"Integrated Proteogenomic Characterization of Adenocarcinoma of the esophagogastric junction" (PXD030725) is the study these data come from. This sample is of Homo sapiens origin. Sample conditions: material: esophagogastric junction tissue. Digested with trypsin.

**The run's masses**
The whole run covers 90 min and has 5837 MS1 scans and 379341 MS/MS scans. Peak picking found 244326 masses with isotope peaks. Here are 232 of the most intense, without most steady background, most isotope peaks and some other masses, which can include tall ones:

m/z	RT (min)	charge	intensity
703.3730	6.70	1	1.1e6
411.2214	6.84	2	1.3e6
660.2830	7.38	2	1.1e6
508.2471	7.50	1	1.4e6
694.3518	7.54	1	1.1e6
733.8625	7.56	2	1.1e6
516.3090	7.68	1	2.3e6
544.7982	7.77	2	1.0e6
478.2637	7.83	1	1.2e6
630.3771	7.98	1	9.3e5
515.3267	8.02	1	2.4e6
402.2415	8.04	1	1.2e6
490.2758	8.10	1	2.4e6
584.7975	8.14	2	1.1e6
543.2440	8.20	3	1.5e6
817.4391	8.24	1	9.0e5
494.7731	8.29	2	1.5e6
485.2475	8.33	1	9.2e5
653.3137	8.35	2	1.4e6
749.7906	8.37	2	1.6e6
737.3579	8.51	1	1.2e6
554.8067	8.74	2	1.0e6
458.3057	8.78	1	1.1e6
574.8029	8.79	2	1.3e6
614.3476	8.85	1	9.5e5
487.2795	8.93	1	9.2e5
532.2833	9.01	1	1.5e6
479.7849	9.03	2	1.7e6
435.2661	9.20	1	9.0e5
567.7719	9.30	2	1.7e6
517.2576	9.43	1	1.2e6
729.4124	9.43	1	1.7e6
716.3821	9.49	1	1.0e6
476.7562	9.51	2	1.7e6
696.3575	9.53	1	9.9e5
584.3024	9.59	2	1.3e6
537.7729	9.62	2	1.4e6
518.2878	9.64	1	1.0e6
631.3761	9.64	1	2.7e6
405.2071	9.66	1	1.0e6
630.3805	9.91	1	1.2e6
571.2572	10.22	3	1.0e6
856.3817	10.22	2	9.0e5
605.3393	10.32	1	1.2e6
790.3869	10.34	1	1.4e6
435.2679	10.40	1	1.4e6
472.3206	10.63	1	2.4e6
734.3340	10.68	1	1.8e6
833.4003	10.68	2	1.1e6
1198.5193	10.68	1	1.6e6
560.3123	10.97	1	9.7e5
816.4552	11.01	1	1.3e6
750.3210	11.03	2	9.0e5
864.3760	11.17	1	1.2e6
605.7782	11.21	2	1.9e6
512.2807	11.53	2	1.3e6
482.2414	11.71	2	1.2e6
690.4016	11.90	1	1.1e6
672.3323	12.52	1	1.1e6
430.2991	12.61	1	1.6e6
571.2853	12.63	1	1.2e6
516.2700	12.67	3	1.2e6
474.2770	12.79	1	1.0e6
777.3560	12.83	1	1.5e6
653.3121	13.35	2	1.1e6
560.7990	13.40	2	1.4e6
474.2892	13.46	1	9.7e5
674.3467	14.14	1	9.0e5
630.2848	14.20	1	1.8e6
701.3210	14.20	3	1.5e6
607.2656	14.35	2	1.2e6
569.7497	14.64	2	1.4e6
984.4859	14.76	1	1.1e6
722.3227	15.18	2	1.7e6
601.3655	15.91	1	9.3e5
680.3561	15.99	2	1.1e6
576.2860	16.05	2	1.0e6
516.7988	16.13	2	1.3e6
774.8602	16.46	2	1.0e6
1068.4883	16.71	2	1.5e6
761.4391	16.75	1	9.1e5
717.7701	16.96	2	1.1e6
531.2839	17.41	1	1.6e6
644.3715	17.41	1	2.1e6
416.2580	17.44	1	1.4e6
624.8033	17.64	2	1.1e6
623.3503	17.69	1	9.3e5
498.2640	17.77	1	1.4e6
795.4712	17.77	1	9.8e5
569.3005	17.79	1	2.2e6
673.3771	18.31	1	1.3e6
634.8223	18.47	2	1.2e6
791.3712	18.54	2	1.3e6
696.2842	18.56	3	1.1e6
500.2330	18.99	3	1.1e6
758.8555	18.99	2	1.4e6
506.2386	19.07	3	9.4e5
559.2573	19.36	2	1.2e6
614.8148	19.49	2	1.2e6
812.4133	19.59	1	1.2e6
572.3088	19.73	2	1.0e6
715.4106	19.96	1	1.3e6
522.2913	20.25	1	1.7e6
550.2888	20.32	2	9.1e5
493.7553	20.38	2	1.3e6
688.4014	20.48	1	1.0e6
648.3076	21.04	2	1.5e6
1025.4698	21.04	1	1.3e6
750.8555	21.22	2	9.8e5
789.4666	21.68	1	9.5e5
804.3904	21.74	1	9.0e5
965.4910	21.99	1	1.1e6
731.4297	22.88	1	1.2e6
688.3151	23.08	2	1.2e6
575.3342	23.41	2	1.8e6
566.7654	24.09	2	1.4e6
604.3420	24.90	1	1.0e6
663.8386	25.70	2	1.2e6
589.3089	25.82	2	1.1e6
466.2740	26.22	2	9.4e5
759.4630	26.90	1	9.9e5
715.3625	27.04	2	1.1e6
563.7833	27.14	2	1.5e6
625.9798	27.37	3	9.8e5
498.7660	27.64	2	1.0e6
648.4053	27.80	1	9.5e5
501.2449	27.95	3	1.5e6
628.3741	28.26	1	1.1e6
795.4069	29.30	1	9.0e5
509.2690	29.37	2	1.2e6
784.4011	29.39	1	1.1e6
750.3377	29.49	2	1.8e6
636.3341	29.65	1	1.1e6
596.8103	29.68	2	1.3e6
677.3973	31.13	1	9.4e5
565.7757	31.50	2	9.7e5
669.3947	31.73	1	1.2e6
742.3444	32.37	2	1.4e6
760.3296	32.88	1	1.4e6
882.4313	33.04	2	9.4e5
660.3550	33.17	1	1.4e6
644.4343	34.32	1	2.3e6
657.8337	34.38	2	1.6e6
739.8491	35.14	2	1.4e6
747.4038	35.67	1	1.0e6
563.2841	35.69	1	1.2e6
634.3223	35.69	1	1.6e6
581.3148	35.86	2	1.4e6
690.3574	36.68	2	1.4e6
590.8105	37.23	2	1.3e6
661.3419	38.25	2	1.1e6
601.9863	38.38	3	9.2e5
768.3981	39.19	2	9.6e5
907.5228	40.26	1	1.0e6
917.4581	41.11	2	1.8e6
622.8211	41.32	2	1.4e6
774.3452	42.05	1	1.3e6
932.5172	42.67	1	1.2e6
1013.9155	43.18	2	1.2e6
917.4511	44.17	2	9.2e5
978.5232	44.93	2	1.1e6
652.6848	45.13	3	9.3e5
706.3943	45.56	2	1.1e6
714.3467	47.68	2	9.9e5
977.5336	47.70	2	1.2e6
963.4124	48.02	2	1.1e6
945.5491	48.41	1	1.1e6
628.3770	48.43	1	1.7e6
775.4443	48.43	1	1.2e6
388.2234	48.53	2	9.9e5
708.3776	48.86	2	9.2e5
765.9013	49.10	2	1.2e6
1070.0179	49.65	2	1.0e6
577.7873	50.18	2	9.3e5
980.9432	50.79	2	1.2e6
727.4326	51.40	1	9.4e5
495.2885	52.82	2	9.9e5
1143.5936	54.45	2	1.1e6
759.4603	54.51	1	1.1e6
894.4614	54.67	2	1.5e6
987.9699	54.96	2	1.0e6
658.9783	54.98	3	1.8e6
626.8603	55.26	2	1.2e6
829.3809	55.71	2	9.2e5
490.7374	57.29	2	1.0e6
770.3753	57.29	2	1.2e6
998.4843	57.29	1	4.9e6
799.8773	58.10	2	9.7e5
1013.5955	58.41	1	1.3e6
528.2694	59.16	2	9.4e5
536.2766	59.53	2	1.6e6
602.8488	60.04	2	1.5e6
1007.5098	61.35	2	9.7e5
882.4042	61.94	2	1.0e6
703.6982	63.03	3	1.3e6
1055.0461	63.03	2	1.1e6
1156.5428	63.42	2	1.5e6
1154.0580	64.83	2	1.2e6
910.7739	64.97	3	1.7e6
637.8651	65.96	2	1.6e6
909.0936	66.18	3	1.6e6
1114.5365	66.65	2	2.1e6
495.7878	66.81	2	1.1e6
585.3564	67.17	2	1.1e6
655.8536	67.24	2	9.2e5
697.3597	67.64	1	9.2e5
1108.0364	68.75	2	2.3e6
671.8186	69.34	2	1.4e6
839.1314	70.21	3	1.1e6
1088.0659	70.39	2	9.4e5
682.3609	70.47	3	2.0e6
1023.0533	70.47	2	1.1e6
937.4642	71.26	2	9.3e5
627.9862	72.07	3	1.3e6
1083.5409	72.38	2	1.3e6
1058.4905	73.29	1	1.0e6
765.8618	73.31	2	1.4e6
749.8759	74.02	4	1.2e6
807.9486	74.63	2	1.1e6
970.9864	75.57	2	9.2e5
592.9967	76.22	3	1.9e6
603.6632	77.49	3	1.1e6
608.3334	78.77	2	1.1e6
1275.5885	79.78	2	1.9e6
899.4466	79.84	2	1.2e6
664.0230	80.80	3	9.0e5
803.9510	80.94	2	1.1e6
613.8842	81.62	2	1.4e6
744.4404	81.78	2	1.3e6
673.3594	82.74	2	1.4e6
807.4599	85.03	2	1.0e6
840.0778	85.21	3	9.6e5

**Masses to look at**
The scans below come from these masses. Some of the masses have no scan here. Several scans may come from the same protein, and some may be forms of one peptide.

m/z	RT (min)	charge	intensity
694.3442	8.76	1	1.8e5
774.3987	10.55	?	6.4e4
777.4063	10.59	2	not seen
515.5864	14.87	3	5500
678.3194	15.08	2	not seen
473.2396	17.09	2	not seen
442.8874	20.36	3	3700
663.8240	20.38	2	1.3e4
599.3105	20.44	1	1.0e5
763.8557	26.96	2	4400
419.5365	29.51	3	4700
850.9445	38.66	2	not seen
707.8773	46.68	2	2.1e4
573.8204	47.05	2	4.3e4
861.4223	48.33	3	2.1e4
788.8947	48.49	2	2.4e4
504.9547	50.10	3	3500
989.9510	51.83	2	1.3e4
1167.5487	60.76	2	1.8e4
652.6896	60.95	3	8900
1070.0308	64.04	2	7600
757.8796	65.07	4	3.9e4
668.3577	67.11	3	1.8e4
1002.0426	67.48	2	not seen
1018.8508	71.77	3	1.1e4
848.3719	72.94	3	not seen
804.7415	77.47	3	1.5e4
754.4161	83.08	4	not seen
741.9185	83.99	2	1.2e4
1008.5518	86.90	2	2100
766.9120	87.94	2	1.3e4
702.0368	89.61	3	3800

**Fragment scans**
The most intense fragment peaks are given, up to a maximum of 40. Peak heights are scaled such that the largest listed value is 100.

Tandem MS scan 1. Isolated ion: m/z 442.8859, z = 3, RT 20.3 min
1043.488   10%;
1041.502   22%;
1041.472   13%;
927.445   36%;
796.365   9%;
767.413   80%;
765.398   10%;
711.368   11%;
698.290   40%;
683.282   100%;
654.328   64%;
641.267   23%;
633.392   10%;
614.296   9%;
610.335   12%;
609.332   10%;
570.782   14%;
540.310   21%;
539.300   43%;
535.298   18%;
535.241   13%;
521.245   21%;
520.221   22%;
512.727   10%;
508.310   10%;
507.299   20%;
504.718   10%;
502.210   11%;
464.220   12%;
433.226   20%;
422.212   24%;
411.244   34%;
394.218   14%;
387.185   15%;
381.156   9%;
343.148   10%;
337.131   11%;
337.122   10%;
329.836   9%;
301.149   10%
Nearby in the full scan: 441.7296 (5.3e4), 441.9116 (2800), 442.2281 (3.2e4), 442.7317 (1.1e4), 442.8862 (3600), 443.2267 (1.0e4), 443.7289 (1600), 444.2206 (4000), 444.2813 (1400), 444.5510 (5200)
Peak labels: 767.413 (y6) | 654.328 (y5) | 539.300 (y4) | 927.445 (y7) | 411.244 (y3) | 1041.502 (y8) | 521.245 (y8++) | 394.218 (y3-NH3) | 570.782 (y9++) | 464.220 (y7++) | 512.727 (y8-NH3++) | 301.149 (internal-SVN) | 614.296 (y10++)
Sequence: VSVNC[Carbamidomethyl]LDQHVR
Probability: 0.99
Source protein: Acetyl-coenzyme A synthetase 2-like, mitochondrial (ACSS1, Q9NUB1)

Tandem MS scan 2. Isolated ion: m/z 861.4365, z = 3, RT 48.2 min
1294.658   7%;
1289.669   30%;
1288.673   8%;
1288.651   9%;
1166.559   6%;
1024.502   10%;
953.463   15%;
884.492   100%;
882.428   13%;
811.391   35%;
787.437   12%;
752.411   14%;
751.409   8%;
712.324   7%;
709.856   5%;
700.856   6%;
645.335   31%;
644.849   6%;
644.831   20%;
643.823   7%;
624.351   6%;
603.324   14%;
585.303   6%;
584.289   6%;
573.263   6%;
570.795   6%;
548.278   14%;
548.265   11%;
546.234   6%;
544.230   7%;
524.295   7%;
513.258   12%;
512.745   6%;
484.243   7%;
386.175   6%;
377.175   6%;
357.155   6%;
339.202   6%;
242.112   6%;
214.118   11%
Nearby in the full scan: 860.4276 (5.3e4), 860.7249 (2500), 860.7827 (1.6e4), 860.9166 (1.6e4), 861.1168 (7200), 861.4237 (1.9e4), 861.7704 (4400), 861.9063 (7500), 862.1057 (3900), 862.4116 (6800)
Peak labels: 884.492 (y9) | 811.391 (b10) | 644.831 (y13++) | 953.463 (b12) | 603.324 (y6) | 882.428 (b11) | 787.437 (y8) | 214.118 (a3) | 1024.502 (b13) | 1288.673 (y13) | 712.324 (b9) | 544.230 (b7) | 1166.559 (b15) | 573.263 (internal-PGSYPA) | 242.112 (b3) | 585.303 (y6-H2O) | 339.202 (internal-APAV)
Sequence: SGPSGSAPAVAAAAAQPGSYPALSAQAAR
Probability: 0.90
Source protein: Acetyl-coenzyme A synthetase 2-like, mitochondrial (ACSS1, Q9NUB1)

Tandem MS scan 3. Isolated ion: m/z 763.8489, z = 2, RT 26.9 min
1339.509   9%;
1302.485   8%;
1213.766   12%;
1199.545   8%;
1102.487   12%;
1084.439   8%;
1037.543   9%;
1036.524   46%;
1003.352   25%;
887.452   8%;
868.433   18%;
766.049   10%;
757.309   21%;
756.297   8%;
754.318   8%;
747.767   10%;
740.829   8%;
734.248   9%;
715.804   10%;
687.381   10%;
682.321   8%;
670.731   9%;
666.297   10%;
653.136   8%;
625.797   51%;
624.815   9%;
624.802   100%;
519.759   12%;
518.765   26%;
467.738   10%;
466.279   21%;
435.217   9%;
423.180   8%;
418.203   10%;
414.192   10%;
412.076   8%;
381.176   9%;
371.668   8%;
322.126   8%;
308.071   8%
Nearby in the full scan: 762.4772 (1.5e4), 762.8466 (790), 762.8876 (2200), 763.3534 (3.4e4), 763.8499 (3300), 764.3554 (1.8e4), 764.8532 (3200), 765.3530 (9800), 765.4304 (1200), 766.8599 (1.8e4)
Peak labels: 624.802 (y11++) | 1036.524 (y9) | 518.765 (y9++) | 868.433 (y7) | 381.176 (internal-PDPA) | 682.321 (y12++)
Sequence: YDPDPAPHMENLK
Probability: 0.90
Source protein: Kinetochore-associated protein NSL1 homolog (NSL1, Q96IY1)

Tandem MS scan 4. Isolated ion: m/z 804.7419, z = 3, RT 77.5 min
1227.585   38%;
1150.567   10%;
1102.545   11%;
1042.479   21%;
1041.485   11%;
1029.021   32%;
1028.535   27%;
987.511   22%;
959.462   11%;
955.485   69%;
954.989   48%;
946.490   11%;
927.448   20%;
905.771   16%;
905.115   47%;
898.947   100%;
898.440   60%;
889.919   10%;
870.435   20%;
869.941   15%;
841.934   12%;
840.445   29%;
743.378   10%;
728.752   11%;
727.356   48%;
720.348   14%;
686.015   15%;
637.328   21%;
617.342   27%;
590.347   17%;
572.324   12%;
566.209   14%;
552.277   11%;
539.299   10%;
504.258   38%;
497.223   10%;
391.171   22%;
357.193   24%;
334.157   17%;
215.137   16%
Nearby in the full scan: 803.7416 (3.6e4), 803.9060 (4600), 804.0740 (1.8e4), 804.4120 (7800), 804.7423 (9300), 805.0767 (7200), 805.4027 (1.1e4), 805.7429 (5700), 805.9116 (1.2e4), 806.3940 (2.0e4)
Against scan 1, this peptide measures about 1085.57 Da heavier. Shared peaks include scan 1's y4, y7 and y8.
Peak labels: 898.947 (y16++ iso1) | 955.485 (b9-NH3) | 898.440 (y16++) | 954.989 (y17++) | 504.258 (b4) | 1227.585 (y10) | 617.342 (b5) | 1028.535 (y18++) | 357.193 (b3) | 927.448 (y7) | 870.435 (y15++ iso1) | 869.941 (y15++) | 686.015 (y18+++) | 1041.485 (y8) | 946.490 (y17-NH3++) | 539.299 (y4) | 889.919 (y16-NH3++)
Sequence: IGWFLGGQLNVSVNC[Carbamidomethyl]LDQHVR
Probability: 0.90
Source protein: Acetyl-coenzyme A synthetase 2-like, mitochondrial (ACSS1, Q9NUB1)

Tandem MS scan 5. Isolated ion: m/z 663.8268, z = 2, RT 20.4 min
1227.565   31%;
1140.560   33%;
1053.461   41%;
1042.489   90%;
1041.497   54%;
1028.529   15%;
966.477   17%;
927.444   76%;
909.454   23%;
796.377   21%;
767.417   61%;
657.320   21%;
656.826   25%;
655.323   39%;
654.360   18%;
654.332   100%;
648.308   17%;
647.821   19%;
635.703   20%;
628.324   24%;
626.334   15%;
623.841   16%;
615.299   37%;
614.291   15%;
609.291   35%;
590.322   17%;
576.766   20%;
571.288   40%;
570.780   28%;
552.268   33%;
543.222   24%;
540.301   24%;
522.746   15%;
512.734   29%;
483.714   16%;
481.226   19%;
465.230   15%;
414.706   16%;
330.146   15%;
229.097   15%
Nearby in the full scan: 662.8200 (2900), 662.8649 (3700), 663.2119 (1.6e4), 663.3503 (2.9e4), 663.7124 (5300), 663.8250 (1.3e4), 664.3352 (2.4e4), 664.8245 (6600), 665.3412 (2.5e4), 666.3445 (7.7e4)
The same neutral mass as scan 1, at another charge and at about the same time. Recurring here: that scan's y5, y6, y7, y8, y9++ and y10++.
Peak labels: 654.332 (y5) | 927.444 (y7) | 767.417 (y6) | 1041.497 (y8) | 1053.461 (b9) | 655.323 (precursor-NH3++) | 1140.560 (y9) | 512.734 (y8-NH3++) | 570.780 (y9++) | 543.222 (b5-NH3) | 909.454 (y7-H2O) | 576.766 (b10++) | 614.291 (y10++)
Sequence: VSVNC[Carbamidomethyl]LDQHVR
Probability: 0.99
Source protein: Acetyl-coenzyme A synthetase 2-like, mitochondrial (ACSS1, Q9NUB1)

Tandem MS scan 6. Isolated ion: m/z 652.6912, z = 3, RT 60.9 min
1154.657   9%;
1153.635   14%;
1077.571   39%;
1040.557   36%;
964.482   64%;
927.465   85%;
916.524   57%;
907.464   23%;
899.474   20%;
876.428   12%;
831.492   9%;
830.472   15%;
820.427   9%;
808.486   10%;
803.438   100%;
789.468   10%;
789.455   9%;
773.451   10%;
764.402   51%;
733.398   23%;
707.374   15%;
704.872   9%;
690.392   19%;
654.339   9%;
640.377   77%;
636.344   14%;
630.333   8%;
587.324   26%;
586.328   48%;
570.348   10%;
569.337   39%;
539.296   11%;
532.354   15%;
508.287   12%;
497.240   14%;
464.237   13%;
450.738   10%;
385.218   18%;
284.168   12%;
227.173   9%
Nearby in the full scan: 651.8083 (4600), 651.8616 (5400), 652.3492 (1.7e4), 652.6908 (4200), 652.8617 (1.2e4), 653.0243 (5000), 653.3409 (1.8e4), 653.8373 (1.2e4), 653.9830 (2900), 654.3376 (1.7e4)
Peak labels: 803.438 (y7) | 927.465 (b9) | 640.377 (y6) | 916.524 (y8) | 764.402 (b8) | 569.337 (y5) | 1040.557 (b10) | 899.474 (a9) | 385.218 (y3) | 1153.635 (b11) | 636.344 (b6) | 464.237 (b9++) | 284.168 (y2) | 508.287 (b5)
Sequence: GIVHTQAGYLLYAALTHK
Probability: 0.99
Source protein: Acetyl-coenzyme A synthetase 2-like, mitochondrial (ACSS1, Q9NUB1)
Likely also present: ILIGSSFPLSGGR/2 at m/z 652.37, with 227.173 (b2) | 586.328 (y6) | 733.398 (y7) | 820.427 (y8) | 907.464 (y9) | 964.482 (y10) | 1077.571 (y11)

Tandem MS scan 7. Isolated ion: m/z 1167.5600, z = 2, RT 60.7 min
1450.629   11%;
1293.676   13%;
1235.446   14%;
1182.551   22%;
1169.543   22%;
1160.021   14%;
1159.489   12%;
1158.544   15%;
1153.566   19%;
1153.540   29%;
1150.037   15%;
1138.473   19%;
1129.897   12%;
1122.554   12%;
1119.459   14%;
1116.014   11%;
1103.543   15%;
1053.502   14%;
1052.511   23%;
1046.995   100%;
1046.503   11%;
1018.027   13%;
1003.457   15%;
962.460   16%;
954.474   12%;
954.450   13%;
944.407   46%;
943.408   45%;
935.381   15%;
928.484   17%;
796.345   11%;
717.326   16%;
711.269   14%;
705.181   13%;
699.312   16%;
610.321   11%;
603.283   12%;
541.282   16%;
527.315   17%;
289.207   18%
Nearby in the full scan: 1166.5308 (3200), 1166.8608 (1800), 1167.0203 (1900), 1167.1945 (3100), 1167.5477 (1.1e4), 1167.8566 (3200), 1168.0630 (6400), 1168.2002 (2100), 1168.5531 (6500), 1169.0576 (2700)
Peak labels: 944.407 (y7 iso1) | 943.408 (y7) | 1153.540 (y9) | 1052.511 (b10) | 962.460 (y16++) | 717.326 (y5) | 699.312 (y5-H2O) | 1158.544 (precursor-H2O++) | 610.321 (b6) | 1046.503 (y18++)
Sequence: IEPAQAVDEVEPLPEDYYTR
Probability: 0.75
Other possibilities: something else [0.25]
Source protein: Dynactin subunit 4 (DCTN4, Q9UJW0), if the peptide is right

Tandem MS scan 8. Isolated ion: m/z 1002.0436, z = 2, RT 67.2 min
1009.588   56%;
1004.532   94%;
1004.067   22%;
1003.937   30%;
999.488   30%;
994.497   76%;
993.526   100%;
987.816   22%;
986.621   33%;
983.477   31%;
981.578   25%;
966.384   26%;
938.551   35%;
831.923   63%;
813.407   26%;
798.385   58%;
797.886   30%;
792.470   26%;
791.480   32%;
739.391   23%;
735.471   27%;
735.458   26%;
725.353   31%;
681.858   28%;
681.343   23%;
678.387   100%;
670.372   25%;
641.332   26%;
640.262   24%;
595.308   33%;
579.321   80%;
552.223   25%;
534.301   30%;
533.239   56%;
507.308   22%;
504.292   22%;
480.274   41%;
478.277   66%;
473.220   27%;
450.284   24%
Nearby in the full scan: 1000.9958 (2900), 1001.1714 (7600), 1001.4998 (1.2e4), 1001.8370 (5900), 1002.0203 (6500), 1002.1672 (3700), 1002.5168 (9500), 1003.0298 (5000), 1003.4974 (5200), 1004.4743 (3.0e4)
Peak labels: 678.387 (b7) | 993.526 (precursor-NH3++) | 579.321 (b6) | 994.497 (y10) | 478.277 (b5) | 831.923 (y16++) | 1009.588 (b10) | 938.551 (b9) | 791.480 (b8) | 450.284 (a5)
Sequence: IGAVHTVIFAGFSAESLAGR
Probability: 0.90
Source protein: Acetyl-coenzyme A synthetase 2-like, mitochondrial (ACSS1, Q9NUB1)

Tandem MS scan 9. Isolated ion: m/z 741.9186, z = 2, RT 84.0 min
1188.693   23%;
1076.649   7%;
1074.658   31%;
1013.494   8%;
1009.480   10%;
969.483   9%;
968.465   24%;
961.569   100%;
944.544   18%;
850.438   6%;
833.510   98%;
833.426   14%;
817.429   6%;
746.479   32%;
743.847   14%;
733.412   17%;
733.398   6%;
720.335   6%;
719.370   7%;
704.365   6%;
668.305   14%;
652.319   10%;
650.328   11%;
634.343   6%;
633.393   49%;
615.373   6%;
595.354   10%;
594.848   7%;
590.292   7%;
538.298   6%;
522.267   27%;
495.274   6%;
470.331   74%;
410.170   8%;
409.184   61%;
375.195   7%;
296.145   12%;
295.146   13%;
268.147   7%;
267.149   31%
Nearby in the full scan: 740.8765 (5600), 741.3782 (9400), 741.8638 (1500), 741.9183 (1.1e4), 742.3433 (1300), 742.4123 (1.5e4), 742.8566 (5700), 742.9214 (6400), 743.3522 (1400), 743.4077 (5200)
Peak labels: 961.569 (y8) | 833.510 (y7) | 470.331 (y4) | 409.184 (b3) | 633.393 (y5) | 746.479 (y6) | 1074.658 (y9) | 267.149 (a2) | 522.267 (b4) | 1188.693 (y10) | 944.544 (y8-NH3) | 733.412 (precursor-NH3++) | 833.426 (b7-NH3) | 295.146 (b2) | 650.328 (b5) | 595.354 (y10++ iso1) | 1013.494 (b8) | 594.848 (y10++) | 720.335 (b6-NH3) | 850.438 (b7)
Sequence: FFNLQSLYPLLK
Probability: 0.99
Source protein: Carbohydrate sulfotransferase 4 (CHST4, Q8NCG5)

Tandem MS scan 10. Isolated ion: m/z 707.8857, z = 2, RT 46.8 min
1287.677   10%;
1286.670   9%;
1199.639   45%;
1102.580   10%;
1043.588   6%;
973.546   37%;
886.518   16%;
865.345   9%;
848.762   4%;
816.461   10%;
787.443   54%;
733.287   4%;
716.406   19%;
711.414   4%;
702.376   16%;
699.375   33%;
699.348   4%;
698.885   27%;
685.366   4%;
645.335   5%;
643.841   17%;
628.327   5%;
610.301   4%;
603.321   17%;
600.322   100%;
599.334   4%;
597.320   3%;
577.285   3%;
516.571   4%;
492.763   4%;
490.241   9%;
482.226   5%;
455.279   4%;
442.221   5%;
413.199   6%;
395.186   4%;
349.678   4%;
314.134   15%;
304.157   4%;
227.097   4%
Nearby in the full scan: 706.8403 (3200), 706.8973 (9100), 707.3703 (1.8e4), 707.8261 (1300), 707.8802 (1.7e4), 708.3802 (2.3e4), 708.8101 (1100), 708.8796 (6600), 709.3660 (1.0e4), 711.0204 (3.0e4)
Peak labels: 600.322 (y10++) | 787.443 (y6) | 1199.639 (y10) | 973.546 (y8) | 699.375 (b7) | 698.885 (precursor-H2O++) | 716.406 (y5) | 603.321 (y4) | 643.841 (y11++) | 886.518 (y7) | 314.134 (internal-SPE) | 1287.677 (y11 iso1) | 1102.580 (y9) | 1286.670 (y11) | 490.241 (y3) | 413.199 (internal-PESV) | 628.327 (b6) | 304.157 (y2) | 597.320 (internal-PESVAL)
Sequence: KSPESVALIWER
Probability: 0.99
Source protein: Acetyl-coenzyme A synthetase 2-like, mitochondrial (ACSS1, Q9NUB1)

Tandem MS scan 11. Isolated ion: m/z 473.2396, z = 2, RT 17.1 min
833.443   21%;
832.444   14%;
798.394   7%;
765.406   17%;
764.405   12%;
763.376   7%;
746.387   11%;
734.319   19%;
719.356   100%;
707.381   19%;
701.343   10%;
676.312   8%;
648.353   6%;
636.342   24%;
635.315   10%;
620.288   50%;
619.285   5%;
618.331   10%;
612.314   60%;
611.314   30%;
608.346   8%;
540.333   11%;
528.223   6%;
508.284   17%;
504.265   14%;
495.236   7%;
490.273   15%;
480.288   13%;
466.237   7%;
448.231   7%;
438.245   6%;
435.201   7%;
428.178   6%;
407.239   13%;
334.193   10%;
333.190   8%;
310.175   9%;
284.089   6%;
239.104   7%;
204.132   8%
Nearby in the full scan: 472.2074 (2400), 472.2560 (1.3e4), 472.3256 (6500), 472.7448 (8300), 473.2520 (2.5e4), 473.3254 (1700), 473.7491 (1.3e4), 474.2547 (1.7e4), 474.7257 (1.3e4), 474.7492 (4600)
Against scan 6, the neutral mass is about 1010.59 Da lighter. Shared peaks include that scan's b5, b6 and b8.
Peak labels: 636.342 (b6) | 707.381 (b7) | 508.284 (b5) | 490.273 (b5-H2O) | 407.239 (b4) | 764.405 (b8) | 746.387 (b8-H2O) | 618.331 (b6-H2O) | 608.346 (a6) | 676.312 (y6) | 239.104 (y2) | 466.237 (internal-VHTQ)
Sequence: GIVHTQAGY
Probability: 0.99
Source protein: Acetyl-coenzyme A synthetase 2-like, mitochondrial (ACSS1, Q9NUB1)

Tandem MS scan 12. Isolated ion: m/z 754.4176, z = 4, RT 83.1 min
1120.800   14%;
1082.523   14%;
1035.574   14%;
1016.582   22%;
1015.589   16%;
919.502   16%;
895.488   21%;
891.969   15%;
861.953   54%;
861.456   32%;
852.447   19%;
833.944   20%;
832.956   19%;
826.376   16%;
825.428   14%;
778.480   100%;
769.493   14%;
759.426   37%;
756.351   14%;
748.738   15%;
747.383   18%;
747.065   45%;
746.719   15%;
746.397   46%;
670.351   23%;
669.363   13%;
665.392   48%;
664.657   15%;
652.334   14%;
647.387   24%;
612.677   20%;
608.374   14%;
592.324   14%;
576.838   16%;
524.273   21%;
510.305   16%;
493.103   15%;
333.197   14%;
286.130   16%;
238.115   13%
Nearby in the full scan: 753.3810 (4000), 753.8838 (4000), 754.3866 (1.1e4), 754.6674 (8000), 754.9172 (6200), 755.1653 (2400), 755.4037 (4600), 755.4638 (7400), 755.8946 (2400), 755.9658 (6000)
Peak labels: 778.480 (b9) | 861.953 (y16++ iso1) | 665.392 (b8) | 746.397 (y21+++) | 861.456 (y16++) | 647.387 (b8-H2O) | 895.488 (y8) | 832.956 (y15++) | 852.447 (y16-H2O++) | 1015.589 (b12-H2O) | 608.374 (b7) | 669.363 (y12++)
Sequence: LPAGAVVGIPASFLGDLVINTNHPVVIHGH
Probability: 0.60
Other possibilities: something else [0.40]
Source protein: Transmembrane protein 177 (TMEM177, Q53S58), if the peptide is right

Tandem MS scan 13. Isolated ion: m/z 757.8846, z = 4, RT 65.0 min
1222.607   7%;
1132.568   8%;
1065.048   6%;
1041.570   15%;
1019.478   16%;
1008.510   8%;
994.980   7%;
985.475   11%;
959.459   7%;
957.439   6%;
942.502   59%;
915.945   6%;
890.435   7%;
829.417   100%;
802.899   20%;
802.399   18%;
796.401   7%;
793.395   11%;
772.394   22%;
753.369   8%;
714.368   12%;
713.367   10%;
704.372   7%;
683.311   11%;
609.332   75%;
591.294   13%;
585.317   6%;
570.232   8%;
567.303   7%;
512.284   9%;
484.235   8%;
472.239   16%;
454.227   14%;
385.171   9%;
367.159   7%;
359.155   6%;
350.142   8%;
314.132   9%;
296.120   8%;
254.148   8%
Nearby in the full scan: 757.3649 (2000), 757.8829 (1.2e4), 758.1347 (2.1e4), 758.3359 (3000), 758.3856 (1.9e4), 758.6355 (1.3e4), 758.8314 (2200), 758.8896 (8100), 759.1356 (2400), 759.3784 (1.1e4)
Peak labels: 829.417 (y7) | 609.332 (y5) | 942.502 (y8) | 772.394 (y6) | 802.899 (b16++ iso1) | 802.399 (b16++) | 472.239 (b5) | 1041.570 (y9) | 454.227 (b5-H2O) | 714.368 (b7) | 985.475 (b20-H2O++) | 793.395 (b16-H2O++) | 713.367 (y13++) | 512.284 (y4) | 385.171 (internal-PESA) | 314.132 (internal-PES) | 350.142 (internal-DHP) | 254.148 (b3-H2O) | 1008.510 (y19++) | 484.235 (internal-PESAV) | 1222.607 (y23++) | 704.372 (y13-H2O++) | 359.155 (internal-GTAE) | 585.317 (b6) | 1065.048 (y20++)
Sequence: LGTAEIEDAIADHPAVPESAVIGYPHDIK
Probability: 0.90
Source protein: Acetyl-coenzyme A synthetase 2-like, mitochondrial (ACSS1, Q9NUB1)

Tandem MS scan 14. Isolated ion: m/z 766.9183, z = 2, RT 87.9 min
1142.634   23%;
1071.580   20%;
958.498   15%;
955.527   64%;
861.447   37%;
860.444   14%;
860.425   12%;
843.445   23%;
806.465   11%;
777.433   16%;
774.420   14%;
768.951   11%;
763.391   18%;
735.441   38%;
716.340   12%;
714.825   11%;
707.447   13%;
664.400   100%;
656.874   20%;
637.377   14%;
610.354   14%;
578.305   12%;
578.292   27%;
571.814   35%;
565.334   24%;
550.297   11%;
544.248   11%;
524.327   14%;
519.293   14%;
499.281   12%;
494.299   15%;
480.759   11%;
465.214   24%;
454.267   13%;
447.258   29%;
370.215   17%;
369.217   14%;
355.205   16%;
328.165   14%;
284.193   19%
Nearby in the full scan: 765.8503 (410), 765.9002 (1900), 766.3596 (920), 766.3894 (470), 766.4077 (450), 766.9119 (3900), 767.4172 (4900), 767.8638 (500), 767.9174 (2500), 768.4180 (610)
Peak labels: 955.527 (y10) | 861.447 (b8) | 447.258 (b4) | 565.334 (internal-PVSPLA) | 1142.634 (b11) | 843.445 (b8-H2O) | 1071.580 (b10) | 284.193 (b3) | 958.498 (b9) | 774.420 (b7) | 328.165 (internal-MPV) | 578.305 (b5)
Sequence: VAIYMPVSPLAVAAM
Probability: 0.99
Source protein: Acetyl-coenzyme A synthetase 2-like, mitochondrial (ACSS1, Q9NUB1)

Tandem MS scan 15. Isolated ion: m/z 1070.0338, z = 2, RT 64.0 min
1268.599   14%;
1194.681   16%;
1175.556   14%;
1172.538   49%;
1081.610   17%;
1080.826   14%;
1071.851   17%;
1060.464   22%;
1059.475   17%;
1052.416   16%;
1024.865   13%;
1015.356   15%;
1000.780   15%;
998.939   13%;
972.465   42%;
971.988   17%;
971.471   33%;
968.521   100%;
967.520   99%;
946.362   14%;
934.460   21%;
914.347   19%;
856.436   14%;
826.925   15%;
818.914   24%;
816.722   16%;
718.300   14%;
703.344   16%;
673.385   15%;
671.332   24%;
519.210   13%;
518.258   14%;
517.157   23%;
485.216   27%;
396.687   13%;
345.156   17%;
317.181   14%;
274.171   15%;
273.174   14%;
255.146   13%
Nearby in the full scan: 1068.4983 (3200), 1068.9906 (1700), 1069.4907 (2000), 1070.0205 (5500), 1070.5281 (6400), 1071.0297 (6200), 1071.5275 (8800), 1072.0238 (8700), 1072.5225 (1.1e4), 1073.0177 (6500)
Peak labels: 968.521 (y8 iso1) | 967.520 (y8) | 1172.538 (b11) | 485.216 (b5-H2O) | 818.914 (y14++) | 1059.475 (b10) | 345.156 (b3) | 946.362 (b9) | 255.146 (y2-NH3)
Sequence: ALC[Carbamidomethyl]SAPAC[Carbamidomethyl]DIIPQDEIIPR
Probability: 0.90
Source protein: Carbohydrate sulfotransferase 4 (CHST4, Q8NCG5)

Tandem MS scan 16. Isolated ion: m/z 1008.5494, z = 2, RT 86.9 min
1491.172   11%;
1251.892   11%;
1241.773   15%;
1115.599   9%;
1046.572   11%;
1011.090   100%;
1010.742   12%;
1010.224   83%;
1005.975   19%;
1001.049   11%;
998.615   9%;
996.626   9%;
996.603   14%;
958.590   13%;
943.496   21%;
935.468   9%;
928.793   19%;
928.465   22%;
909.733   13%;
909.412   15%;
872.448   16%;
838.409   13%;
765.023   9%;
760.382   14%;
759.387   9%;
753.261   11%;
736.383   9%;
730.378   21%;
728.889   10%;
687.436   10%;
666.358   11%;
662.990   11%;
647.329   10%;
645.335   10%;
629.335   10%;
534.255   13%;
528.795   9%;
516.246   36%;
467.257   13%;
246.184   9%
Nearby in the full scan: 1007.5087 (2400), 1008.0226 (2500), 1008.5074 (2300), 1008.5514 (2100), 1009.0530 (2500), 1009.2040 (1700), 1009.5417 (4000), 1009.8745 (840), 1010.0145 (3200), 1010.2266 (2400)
Peak labels: 516.246 (b5-H2O) | 730.378 (b7-H2O) | 996.603 (y9) | 534.255 (b5) | 647.329 (b6) | 629.335 (b6-H2O)
Sequence: DFASILTNASPLAVNLLEK
Probability: 0.60
Other possibilities: something else [0.40]
Source protein: Mitogen-activated protein kinase 12 (MAPK12, P53778), if the peptide is right

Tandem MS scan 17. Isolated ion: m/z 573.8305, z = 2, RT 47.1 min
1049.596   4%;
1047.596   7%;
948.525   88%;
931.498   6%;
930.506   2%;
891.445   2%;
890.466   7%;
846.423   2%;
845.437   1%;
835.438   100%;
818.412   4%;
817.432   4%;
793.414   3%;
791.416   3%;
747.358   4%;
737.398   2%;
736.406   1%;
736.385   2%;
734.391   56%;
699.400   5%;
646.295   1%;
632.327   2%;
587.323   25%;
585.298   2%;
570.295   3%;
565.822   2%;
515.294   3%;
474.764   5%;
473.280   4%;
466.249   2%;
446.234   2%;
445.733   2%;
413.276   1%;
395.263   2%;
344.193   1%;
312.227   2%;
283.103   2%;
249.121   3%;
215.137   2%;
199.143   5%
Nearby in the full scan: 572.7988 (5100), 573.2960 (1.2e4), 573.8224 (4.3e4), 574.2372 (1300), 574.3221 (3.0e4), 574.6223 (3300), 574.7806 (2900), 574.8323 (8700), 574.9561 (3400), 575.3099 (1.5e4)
Peak labels: 835.438 (y7) | 948.525 (y8) | 734.391 (y6) | 587.323 (y5) | 1047.596 (y9) | 931.498 (y8-NH3) | 474.764 (y8++) | 199.143 (b2) | 818.412 (y7-NH3) | 817.432 (y7-H2O) | 473.280 (y4) | 570.295 (y5-NH3) | 249.121 (internal-TF) | 515.294 (y9-H2O++) | 395.263 (b4-H2O) | 312.227 (b3) | 466.249 (y8-NH3++) | 215.137 (internal-IT) | 930.506 (y8-H2O) | 413.276 (b4)
Sequence: VVITFNQGLR
Probability: 0.99
Source protein: Acetyl-coenzyme A synthetase 2-like, mitochondrial (ACSS1, Q9NUB1)

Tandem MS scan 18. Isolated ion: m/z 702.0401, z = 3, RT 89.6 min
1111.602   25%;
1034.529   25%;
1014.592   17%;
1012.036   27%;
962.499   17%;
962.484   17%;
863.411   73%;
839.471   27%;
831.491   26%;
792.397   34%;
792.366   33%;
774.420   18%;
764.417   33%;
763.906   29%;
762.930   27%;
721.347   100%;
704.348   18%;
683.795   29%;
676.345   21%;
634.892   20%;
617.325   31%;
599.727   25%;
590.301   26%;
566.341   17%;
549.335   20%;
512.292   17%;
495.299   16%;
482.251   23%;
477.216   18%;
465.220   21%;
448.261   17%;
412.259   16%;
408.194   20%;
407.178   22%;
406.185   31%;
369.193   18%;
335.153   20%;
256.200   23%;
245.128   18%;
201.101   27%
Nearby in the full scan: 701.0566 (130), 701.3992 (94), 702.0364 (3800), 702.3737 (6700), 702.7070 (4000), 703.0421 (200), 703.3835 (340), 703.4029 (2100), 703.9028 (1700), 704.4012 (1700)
Peak labels: 721.347 (y6) | 863.411 (y8) | 792.397 (y7) | 406.185 (y3) | 763.906 (y15++) | 590.301 (y5) | 256.200 (a3) | 408.194 (internal-IYM) | 477.216 (y4) | 774.420 (b7) | 962.484 (y9)
Sequence: VAIYMPVSPLAVAAMLAC[Carbamidomethyl]AR
Probability: 0.90
Source protein: Acetyl-coenzyme A synthetase 2-like, mitochondrial (ACSS1, Q9NUB1)

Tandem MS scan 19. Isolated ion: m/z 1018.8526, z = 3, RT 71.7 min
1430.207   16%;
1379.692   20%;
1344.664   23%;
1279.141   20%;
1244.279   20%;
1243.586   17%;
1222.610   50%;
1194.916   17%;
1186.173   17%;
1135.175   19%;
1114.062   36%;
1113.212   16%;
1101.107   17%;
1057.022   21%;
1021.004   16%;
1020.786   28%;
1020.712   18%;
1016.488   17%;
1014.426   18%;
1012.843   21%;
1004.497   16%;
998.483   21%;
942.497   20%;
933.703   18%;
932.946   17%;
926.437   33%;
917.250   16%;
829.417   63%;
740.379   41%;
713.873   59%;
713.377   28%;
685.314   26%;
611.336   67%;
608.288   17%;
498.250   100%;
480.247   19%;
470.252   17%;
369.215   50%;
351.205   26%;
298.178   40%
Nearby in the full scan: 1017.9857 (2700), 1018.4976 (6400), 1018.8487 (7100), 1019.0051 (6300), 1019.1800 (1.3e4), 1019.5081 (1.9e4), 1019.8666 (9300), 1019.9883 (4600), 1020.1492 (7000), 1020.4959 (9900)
Peak labels: 498.250 (b5) | 611.336 (b6) | 829.417 (y7) | 1222.610 (y23++) | 369.215 (b4) | 740.379 (b7) | 298.178 (b3) | 926.437 (b9) | 713.377 (y13++) | 351.205 (b4-H2O) | 1344.664 (b13-H2O) | 998.483 (b20-H2O++) | 1012.843 (precursor-H2O+++) | 1057.022 (b21++) | 1279.141 (y24++) | 942.497 (y8) | 480.247 (b5-H2O)
Sequence: [Delta:H(2)C(2)]-LGTAEIEDAIADHPAVPESAVIGYPHDIK
Probability: 0.40
Other possibilities: something else [0.60]
Source protein: Acetyl-coenzyme A synthetase 2-like, mitochondrial (ACSS1, Q9NUB1), if the peptide is right

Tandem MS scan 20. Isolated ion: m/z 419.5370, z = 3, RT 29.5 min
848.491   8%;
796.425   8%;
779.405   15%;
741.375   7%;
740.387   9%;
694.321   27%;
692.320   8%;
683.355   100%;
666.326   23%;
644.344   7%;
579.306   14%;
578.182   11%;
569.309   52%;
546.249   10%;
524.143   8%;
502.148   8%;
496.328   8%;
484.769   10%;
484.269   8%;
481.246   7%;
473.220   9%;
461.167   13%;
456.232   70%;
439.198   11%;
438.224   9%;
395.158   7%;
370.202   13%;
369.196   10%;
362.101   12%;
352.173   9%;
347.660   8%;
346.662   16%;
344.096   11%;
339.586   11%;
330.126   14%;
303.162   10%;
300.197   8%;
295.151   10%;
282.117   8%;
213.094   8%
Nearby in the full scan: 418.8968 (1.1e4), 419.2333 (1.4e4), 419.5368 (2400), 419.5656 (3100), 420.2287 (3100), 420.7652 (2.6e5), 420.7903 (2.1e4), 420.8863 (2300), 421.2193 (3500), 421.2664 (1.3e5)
Peak labels: 683.355 (y6) | 456.232 (y4) | 569.309 (y5) | 666.326 (y6-NH3) | 779.405 (y7-NH3) | 330.126 (internal-DDV) | 461.167 (b4) | 362.101 (b3) | 344.096 (b3-H2O) | 439.198 (y4-NH3) | 295.151 (y2-NH3) | 369.196 (y3) | 438.224 (y4-H2O) | 352.173 (y3-NH3) | 796.425 (y7) | 282.117 (internal-SGH)
Sequence: MDDVINISGHR
Probability: 0.99
Source protein: Acetyl-coenzyme A synthetase 2-like, mitochondrial (ACSS1, Q9NUB1)

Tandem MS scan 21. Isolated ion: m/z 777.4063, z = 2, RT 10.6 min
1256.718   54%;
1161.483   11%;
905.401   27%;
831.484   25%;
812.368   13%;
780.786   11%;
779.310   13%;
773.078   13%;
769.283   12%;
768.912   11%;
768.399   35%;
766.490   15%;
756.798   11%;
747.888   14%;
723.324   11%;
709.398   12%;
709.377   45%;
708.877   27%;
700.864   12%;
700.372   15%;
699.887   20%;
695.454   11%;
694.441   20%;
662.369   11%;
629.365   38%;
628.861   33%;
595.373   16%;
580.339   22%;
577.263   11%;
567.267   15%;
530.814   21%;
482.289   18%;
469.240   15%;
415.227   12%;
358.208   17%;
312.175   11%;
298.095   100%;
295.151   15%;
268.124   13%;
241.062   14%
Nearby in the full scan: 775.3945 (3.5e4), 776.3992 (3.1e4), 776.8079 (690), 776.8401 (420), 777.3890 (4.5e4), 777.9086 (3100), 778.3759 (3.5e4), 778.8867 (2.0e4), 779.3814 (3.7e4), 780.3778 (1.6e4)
Peak labels: 298.095 (b2) | 1256.718 (y11) | 709.377 (y12++ iso1) | 629.365 (y11++ iso1) | 768.399 (precursor-H2O++) | 628.861 (y11++) | 708.877 (y12++) | 831.484 (y7) | 580.339 (y10++) | 699.887 (y12-H2O++) | 694.441 (y6) | 482.289 (y4) | 595.373 (y5) | 295.151 (y2-NH3) | 700.372 (y12-NH3++) | 768.912 (precursor-NH3++) | 312.175 (y2) | 577.263 (b5-H2O) | 723.324 (b6)
Sequence: HC[Carbamidomethyl]PTVQHVLVAHR
Probability: 0.99
Source protein: Acetyl-coenzyme A synthetase 2-like, mitochondrial (ACSS1, Q9NUB1)

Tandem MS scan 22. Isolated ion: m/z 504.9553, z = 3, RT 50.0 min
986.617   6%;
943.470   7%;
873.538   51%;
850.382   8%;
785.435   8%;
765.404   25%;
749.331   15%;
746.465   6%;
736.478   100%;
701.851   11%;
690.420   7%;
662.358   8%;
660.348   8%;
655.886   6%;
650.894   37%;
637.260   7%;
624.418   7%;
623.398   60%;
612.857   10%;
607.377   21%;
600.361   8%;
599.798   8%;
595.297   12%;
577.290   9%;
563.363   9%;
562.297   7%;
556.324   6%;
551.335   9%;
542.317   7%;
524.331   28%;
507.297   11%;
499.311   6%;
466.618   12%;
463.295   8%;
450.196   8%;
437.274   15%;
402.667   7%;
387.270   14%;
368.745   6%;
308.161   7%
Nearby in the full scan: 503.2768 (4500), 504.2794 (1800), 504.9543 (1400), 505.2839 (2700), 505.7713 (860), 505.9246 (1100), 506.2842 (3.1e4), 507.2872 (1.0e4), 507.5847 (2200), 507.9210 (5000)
Peak labels: 736.478 (y6) | 623.398 (y5) | 873.538 (y7) | 650.894 (y11++) | 524.331 (y4) | 607.377 (y10++) | 437.274 (y7++) | 387.270 (y3) | 466.618 (y12+++) | 507.297 (y4-NH3) | 662.358 (internal-PSLNLH) | 542.317 (y9-NH3++) | 690.420 (y12-H2O++) | 368.745 (y6++) | 986.617 (y8)
Sequence: DPSLNLHIVHLVR
Probability: 0.99
Source protein: Carbohydrate sulfotransferase 4 (CHST4, Q8NCG5)

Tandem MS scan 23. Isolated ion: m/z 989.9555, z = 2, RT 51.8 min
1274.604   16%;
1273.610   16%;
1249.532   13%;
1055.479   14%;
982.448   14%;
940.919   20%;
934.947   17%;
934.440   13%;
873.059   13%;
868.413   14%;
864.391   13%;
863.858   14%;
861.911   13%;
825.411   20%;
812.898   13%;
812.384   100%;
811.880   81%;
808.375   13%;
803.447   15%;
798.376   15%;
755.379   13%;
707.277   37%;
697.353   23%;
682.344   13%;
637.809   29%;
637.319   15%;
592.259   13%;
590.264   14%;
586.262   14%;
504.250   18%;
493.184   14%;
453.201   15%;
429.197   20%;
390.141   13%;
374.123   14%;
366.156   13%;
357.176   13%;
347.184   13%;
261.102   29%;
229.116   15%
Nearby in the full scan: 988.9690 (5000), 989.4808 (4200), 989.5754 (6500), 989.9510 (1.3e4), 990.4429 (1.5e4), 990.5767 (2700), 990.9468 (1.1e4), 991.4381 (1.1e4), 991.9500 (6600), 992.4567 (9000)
Peak labels: 812.384 (y17++ iso1) | 811.880 (y17++) | 697.353 (b7) | 825.411 (b9) | 229.116 (b2) | 357.176 (b3) | 934.440 (y9) | 808.375 (b9-NH3)
Sequence: DLQPVGSGAYGAVC[Carbamidomethyl]SAVDGR
Probability: 0.90
Source protein: Mitogen-activated protein kinase 12 (MAPK12, P53778)
Likely also present: EEVAYDPEDETILEEAK/2 at m/z 990.45, with 429.197 (b4) | 592.259 (b5) | 803.447 (y7) | 1273.610 (y11)

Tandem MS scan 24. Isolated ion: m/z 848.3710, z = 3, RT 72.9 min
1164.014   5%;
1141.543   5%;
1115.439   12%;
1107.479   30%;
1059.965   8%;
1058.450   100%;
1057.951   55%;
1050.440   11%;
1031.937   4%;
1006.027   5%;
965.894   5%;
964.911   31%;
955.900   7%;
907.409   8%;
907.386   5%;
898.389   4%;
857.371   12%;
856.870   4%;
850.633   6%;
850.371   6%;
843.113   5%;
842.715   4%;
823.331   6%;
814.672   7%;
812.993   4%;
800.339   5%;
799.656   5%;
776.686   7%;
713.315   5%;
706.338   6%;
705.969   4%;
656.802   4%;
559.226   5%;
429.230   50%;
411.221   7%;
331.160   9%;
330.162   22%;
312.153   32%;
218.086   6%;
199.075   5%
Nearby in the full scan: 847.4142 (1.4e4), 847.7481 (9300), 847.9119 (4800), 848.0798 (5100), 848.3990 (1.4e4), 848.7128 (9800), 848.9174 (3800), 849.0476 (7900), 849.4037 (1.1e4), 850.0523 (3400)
Peak labels: 1058.450 (y17++ iso1) | 1057.951 (y17++) | 429.230 (b4) | 312.153 (b3-H2O) | 964.911 (y16++) | 1107.479 (y18++) | 330.162 (b3) | 1115.439 (y9) | 955.900 (y16-H2O++) | 411.221 (b4-H2O) | 199.075 (b2-H2O) | 1164.014 (y19++) | 907.386 (y15++) | 856.870 (y14++) | 898.389 (y15-H2O++) | 842.715 (precursor-NH3+++)
Sequence: DTLVWDTPYHTVWDC[Carbamidomethyl]DFSTGK
Probability: 0.90
Source protein: Acetyl-coenzyme A synthetase 2-like, mitochondrial (ACSS1, Q9NUB1)

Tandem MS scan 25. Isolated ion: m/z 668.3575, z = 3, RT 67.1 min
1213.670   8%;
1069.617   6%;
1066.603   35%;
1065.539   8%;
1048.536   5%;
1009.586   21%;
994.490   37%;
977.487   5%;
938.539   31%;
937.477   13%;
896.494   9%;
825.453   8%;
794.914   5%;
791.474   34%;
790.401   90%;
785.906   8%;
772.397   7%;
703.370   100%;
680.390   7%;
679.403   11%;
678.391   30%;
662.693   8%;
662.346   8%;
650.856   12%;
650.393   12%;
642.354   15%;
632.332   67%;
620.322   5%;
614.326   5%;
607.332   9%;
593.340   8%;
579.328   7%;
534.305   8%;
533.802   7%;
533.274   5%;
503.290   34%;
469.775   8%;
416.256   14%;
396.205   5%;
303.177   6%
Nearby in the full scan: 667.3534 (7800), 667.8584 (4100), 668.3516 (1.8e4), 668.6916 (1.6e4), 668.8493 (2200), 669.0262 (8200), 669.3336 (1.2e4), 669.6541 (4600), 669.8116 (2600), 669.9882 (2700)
The same neutral mass as scan 8, in a different charge state and at about the same time. The peaks in common include that scan's b6, b7, b8, b9, b10 and y10.
Peak labels: 703.370 (y7) | 790.401 (y8) | 632.332 (y6) | 994.490 (y10) | 1066.603 (b11) | 791.474 (b8) | 503.290 (y5) | 938.539 (b9) | 678.391 (b7) | 1009.586 (b10) | 416.256 (y4) | 937.477 (y9) | 650.856 (b13++) | 650.393 (a7) | 607.332 (b12++) | 662.693 (precursor-NH3+++) | 1065.539 (y11) | 1213.670 (b12) | 534.305 (b11++ iso1) | 469.775 (b9++) | 662.346 (precursor-H2O+++) | 579.328 (b6) | 772.397 (y8-H2O) | 533.802 (b11++) | 303.177 (y3) | 614.326 (y6-H2O) | 533.274 (y11++)
Sequence: IGAVHTVIFAGFSAESLAGR
Probability: 0.99
Source protein: Acetyl-coenzyme A synthetase 2-like, mitochondrial (ACSS1, Q9NUB1)

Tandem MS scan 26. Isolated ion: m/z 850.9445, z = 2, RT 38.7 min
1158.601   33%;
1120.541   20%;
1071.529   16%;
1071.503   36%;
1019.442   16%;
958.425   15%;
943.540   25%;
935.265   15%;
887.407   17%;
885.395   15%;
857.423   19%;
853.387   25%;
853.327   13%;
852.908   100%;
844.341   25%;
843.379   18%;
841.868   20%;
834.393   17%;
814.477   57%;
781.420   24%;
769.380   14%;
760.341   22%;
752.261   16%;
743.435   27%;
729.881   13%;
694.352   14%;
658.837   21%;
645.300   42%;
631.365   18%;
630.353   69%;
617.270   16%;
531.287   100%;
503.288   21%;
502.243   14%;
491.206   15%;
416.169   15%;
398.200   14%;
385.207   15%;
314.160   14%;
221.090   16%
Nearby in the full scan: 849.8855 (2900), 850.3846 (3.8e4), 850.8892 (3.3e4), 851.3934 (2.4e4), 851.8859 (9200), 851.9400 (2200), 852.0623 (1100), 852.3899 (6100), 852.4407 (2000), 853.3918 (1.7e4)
Peak labels: 531.287 (y5) | 630.353 (y6) | 814.477 (y8) | 1158.601 (y11) | 743.435 (y7) | 658.837 (y13++) | 887.407 (b9) | 1071.529 (b11) | 385.207 (b4) | 694.352 (y14++) | 729.881 (y15++)
Sequence: ELAAGTESQALVSATPR
Probability: 0.99
Source protein: Kinetochore-associated protein NSL1 homolog (NSL1, Q96IY1)

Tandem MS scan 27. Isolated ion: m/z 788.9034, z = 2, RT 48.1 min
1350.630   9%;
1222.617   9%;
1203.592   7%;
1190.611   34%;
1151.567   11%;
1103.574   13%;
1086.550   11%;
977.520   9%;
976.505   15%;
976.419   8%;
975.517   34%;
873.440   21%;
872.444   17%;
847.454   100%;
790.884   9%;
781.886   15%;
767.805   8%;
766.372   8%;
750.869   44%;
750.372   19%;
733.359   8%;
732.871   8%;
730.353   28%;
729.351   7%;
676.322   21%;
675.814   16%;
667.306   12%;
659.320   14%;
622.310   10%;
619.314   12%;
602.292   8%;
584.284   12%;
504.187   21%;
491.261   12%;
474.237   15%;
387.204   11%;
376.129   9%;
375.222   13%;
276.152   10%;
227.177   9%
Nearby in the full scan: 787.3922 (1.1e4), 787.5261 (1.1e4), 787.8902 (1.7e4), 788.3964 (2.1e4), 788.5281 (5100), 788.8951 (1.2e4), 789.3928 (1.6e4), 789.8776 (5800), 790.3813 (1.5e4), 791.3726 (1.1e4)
Peak labels: 847.454 (y7) | 975.517 (y8) | 1190.611 (y10) | 730.353 (b6) | 504.187 (internal-C[Carbamidomethyl]SQQ) | 675.814 (y11++) | 474.237 (b4) | 1103.574 (y9) | 375.222 (y3) | 667.306 (y11-NH3++) | 584.284 (b5-H2O) | 387.204 (b3) | 1086.550 (y9-NH3) | 276.152 (y2) | 1350.630 (y11) | 227.177 (b2) | 376.129 (internal-C[Carbamidomethyl]SQ) | 602.292 (b5)
Sequence: LLC[Carbamidomethyl]SQQPFEVVEK
Probability: 0.99
Source protein: Carbohydrate sulfotransferase 4 (CHST4, Q8NCG5)

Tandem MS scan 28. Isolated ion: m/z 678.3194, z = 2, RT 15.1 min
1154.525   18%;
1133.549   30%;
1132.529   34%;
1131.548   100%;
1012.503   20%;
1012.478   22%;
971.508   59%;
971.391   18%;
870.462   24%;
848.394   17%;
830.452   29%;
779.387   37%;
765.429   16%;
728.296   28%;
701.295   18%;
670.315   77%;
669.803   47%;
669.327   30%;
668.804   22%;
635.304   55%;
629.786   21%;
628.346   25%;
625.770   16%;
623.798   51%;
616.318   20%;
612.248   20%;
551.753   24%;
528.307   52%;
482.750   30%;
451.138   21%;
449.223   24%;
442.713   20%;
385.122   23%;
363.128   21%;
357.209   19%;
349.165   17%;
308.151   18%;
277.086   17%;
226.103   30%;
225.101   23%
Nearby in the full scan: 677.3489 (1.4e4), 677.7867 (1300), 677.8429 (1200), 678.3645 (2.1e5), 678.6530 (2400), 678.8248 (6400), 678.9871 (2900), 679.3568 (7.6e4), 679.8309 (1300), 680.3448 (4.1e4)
Peak labels: 1131.548 (y9) | 971.508 (y8) | 669.803 (precursor-NH3++) | 669.327 (precursor-H2O++) | 728.296 (b6) | 628.346 (y5) | 870.462 (y7) | 225.101 (b2) | 385.122 (b3) | 971.391 (b8)
Sequence: SHC[Carbamidomethyl]TLENEPLR
Probability: 0.99
Source protein: C-type lectin domain family 14 member A (CLEC14A, Q86T13)

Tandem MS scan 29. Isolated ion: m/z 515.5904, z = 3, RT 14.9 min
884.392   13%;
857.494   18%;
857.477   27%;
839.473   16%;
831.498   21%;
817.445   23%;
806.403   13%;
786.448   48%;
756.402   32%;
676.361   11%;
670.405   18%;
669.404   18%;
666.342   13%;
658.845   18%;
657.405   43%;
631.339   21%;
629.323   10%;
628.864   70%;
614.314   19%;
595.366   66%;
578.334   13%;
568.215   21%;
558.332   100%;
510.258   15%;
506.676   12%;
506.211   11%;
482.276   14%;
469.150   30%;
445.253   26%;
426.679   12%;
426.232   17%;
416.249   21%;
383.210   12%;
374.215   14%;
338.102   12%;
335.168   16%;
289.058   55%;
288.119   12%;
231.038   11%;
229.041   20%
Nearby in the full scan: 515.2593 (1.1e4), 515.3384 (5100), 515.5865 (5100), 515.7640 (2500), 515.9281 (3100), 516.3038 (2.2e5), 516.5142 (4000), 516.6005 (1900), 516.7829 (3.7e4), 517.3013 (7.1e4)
Peak labels: 628.864 (y11++) | 595.366 (y5) | 289.058 (b2) | 469.150 (b4-H2O) | 416.249 (y7++) | 568.215 (b5-H2O) | 831.498 (y7) | 426.232 (internal-PTVQ) | 482.276 (y4) | 578.334 (y5-NH3) | 383.210 (y3)
Sequence: HC[Trioxidation]PTVQHVLVAHR
Probability: 0.40
Other possibilities: something else [0.60]
Source protein: Acetyl-coenzyme A synthetase 2-like, mitochondrial (ACSS1, Q9NUB1), if the peptide is right

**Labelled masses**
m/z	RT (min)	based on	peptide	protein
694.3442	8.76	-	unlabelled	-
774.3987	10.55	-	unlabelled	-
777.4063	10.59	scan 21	HC[Carbamidomethyl]PTVQHVLVAHR	ACSS1
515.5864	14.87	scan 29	HC[Trioxidation]PTVQHVLVAHR (only a guess)	ACSS1, if the peptide is right
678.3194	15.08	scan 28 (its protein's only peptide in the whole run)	SHC[Carbamidomethyl]TLENEPLR	CLEC14A (rests on one peptide)
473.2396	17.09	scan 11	GIVHTQAGY	ACSS1
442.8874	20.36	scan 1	VSVNC[Carbamidomethyl]LDQHVR	ACSS1
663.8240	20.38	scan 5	VSVNC[Carbamidomethyl]LDQHVR	ACSS1
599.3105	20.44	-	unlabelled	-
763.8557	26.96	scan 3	YDPDPAPHMENLK	NSL1
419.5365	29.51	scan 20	MDDVINISGHR	ACSS1
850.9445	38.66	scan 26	ELAAGTESQALVSATPR	NSL1
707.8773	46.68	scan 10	KSPESVALIWER	ACSS1
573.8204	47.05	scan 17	VVITFNQGLR	ACSS1
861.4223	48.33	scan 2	SGPSGSAPAVAAAAAQPGSYPALSAQAAR	ACSS1
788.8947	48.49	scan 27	LLC[Carbamidomethyl]SQQPFEVVEK	CHST4
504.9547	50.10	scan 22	DPSLNLHIVHLVR	CHST4
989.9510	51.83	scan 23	DLQPVGSGAYGAVC[Carbamidomethyl]SAVDGR	MAPK12
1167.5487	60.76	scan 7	IEPAQAVDEVEPLPEDYYTR (uncertain)	DCTN4, if the peptide is right
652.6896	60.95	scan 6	GIVHTQAGYLLYAALTHK	ACSS1
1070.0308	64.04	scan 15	ALC[Carbamidomethyl]SAPAC[Carbamidomethyl]DIIPQDEIIPR	CHST4
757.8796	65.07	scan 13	LGTAEIEDAIADHPAVPESAVIGYPHDIK	ACSS1
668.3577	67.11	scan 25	IGAVHTVIFAGFSAESLAGR	ACSS1
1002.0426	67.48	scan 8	IGAVHTVIFAGFSAESLAGR	ACSS1
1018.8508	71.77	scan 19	[Delta:H(2)C(2)]-LGTAEIEDAIADHPAVPESAVIGYPHDIK (only a guess)	ACSS1, if the peptide is right
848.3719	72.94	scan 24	DTLVWDTPYHTVWDC[Carbamidomethyl]DFSTGK	ACSS1
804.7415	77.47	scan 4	IGWFLGGQLNVSVNC[Carbamidomethyl]LDQHVR	ACSS1
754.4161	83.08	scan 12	LPAGAVVGIPASFLGDLVINTNHPVVIHGH (uncertain)	TMEM177, if the peptide is right
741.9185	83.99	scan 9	FFNLQSLYPLLK	CHST4
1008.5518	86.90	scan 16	DFASILTNASPLAVNLLEK (uncertain)	MAPK12, if the peptide is right
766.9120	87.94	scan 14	VAIYMPVSPLAVAAM	ACSS1
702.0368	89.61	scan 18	VAIYMPVSPLAVAAMLAC[Carbamidomethyl]AR	ACSS1

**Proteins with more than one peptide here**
- Scans 1, 2, 4, 5, 6, 8, 10, 11, 13, 14, 17, 18, 20, 21, 24 and 25: 14 peptides of Acetyl-coenzyme A synthetase 2-like, mitochondrial (ACSS1, Q9NUB1). These scans cover residues 39-67, 79-132, 168-207, 215-224, 241-253, 303-320 and 549-588 of its 689 residues. Scans 19 and 29 may belong here too.
- Scans 3 and 26: 2 peptides of Kinetochore-associated protein NSL1 homolog (NSL1, Q96IY1). These scans cover residues 17-33 and 162-174 of its 281 residues.
- Scans 9, 15, 22 and 27: 4 peptides of Carbohydrate sulfotransferase 4 (CHST4, Q8NCG5). These scans cover residues 131-149, 154-166 and 181-205 of its 386 residues.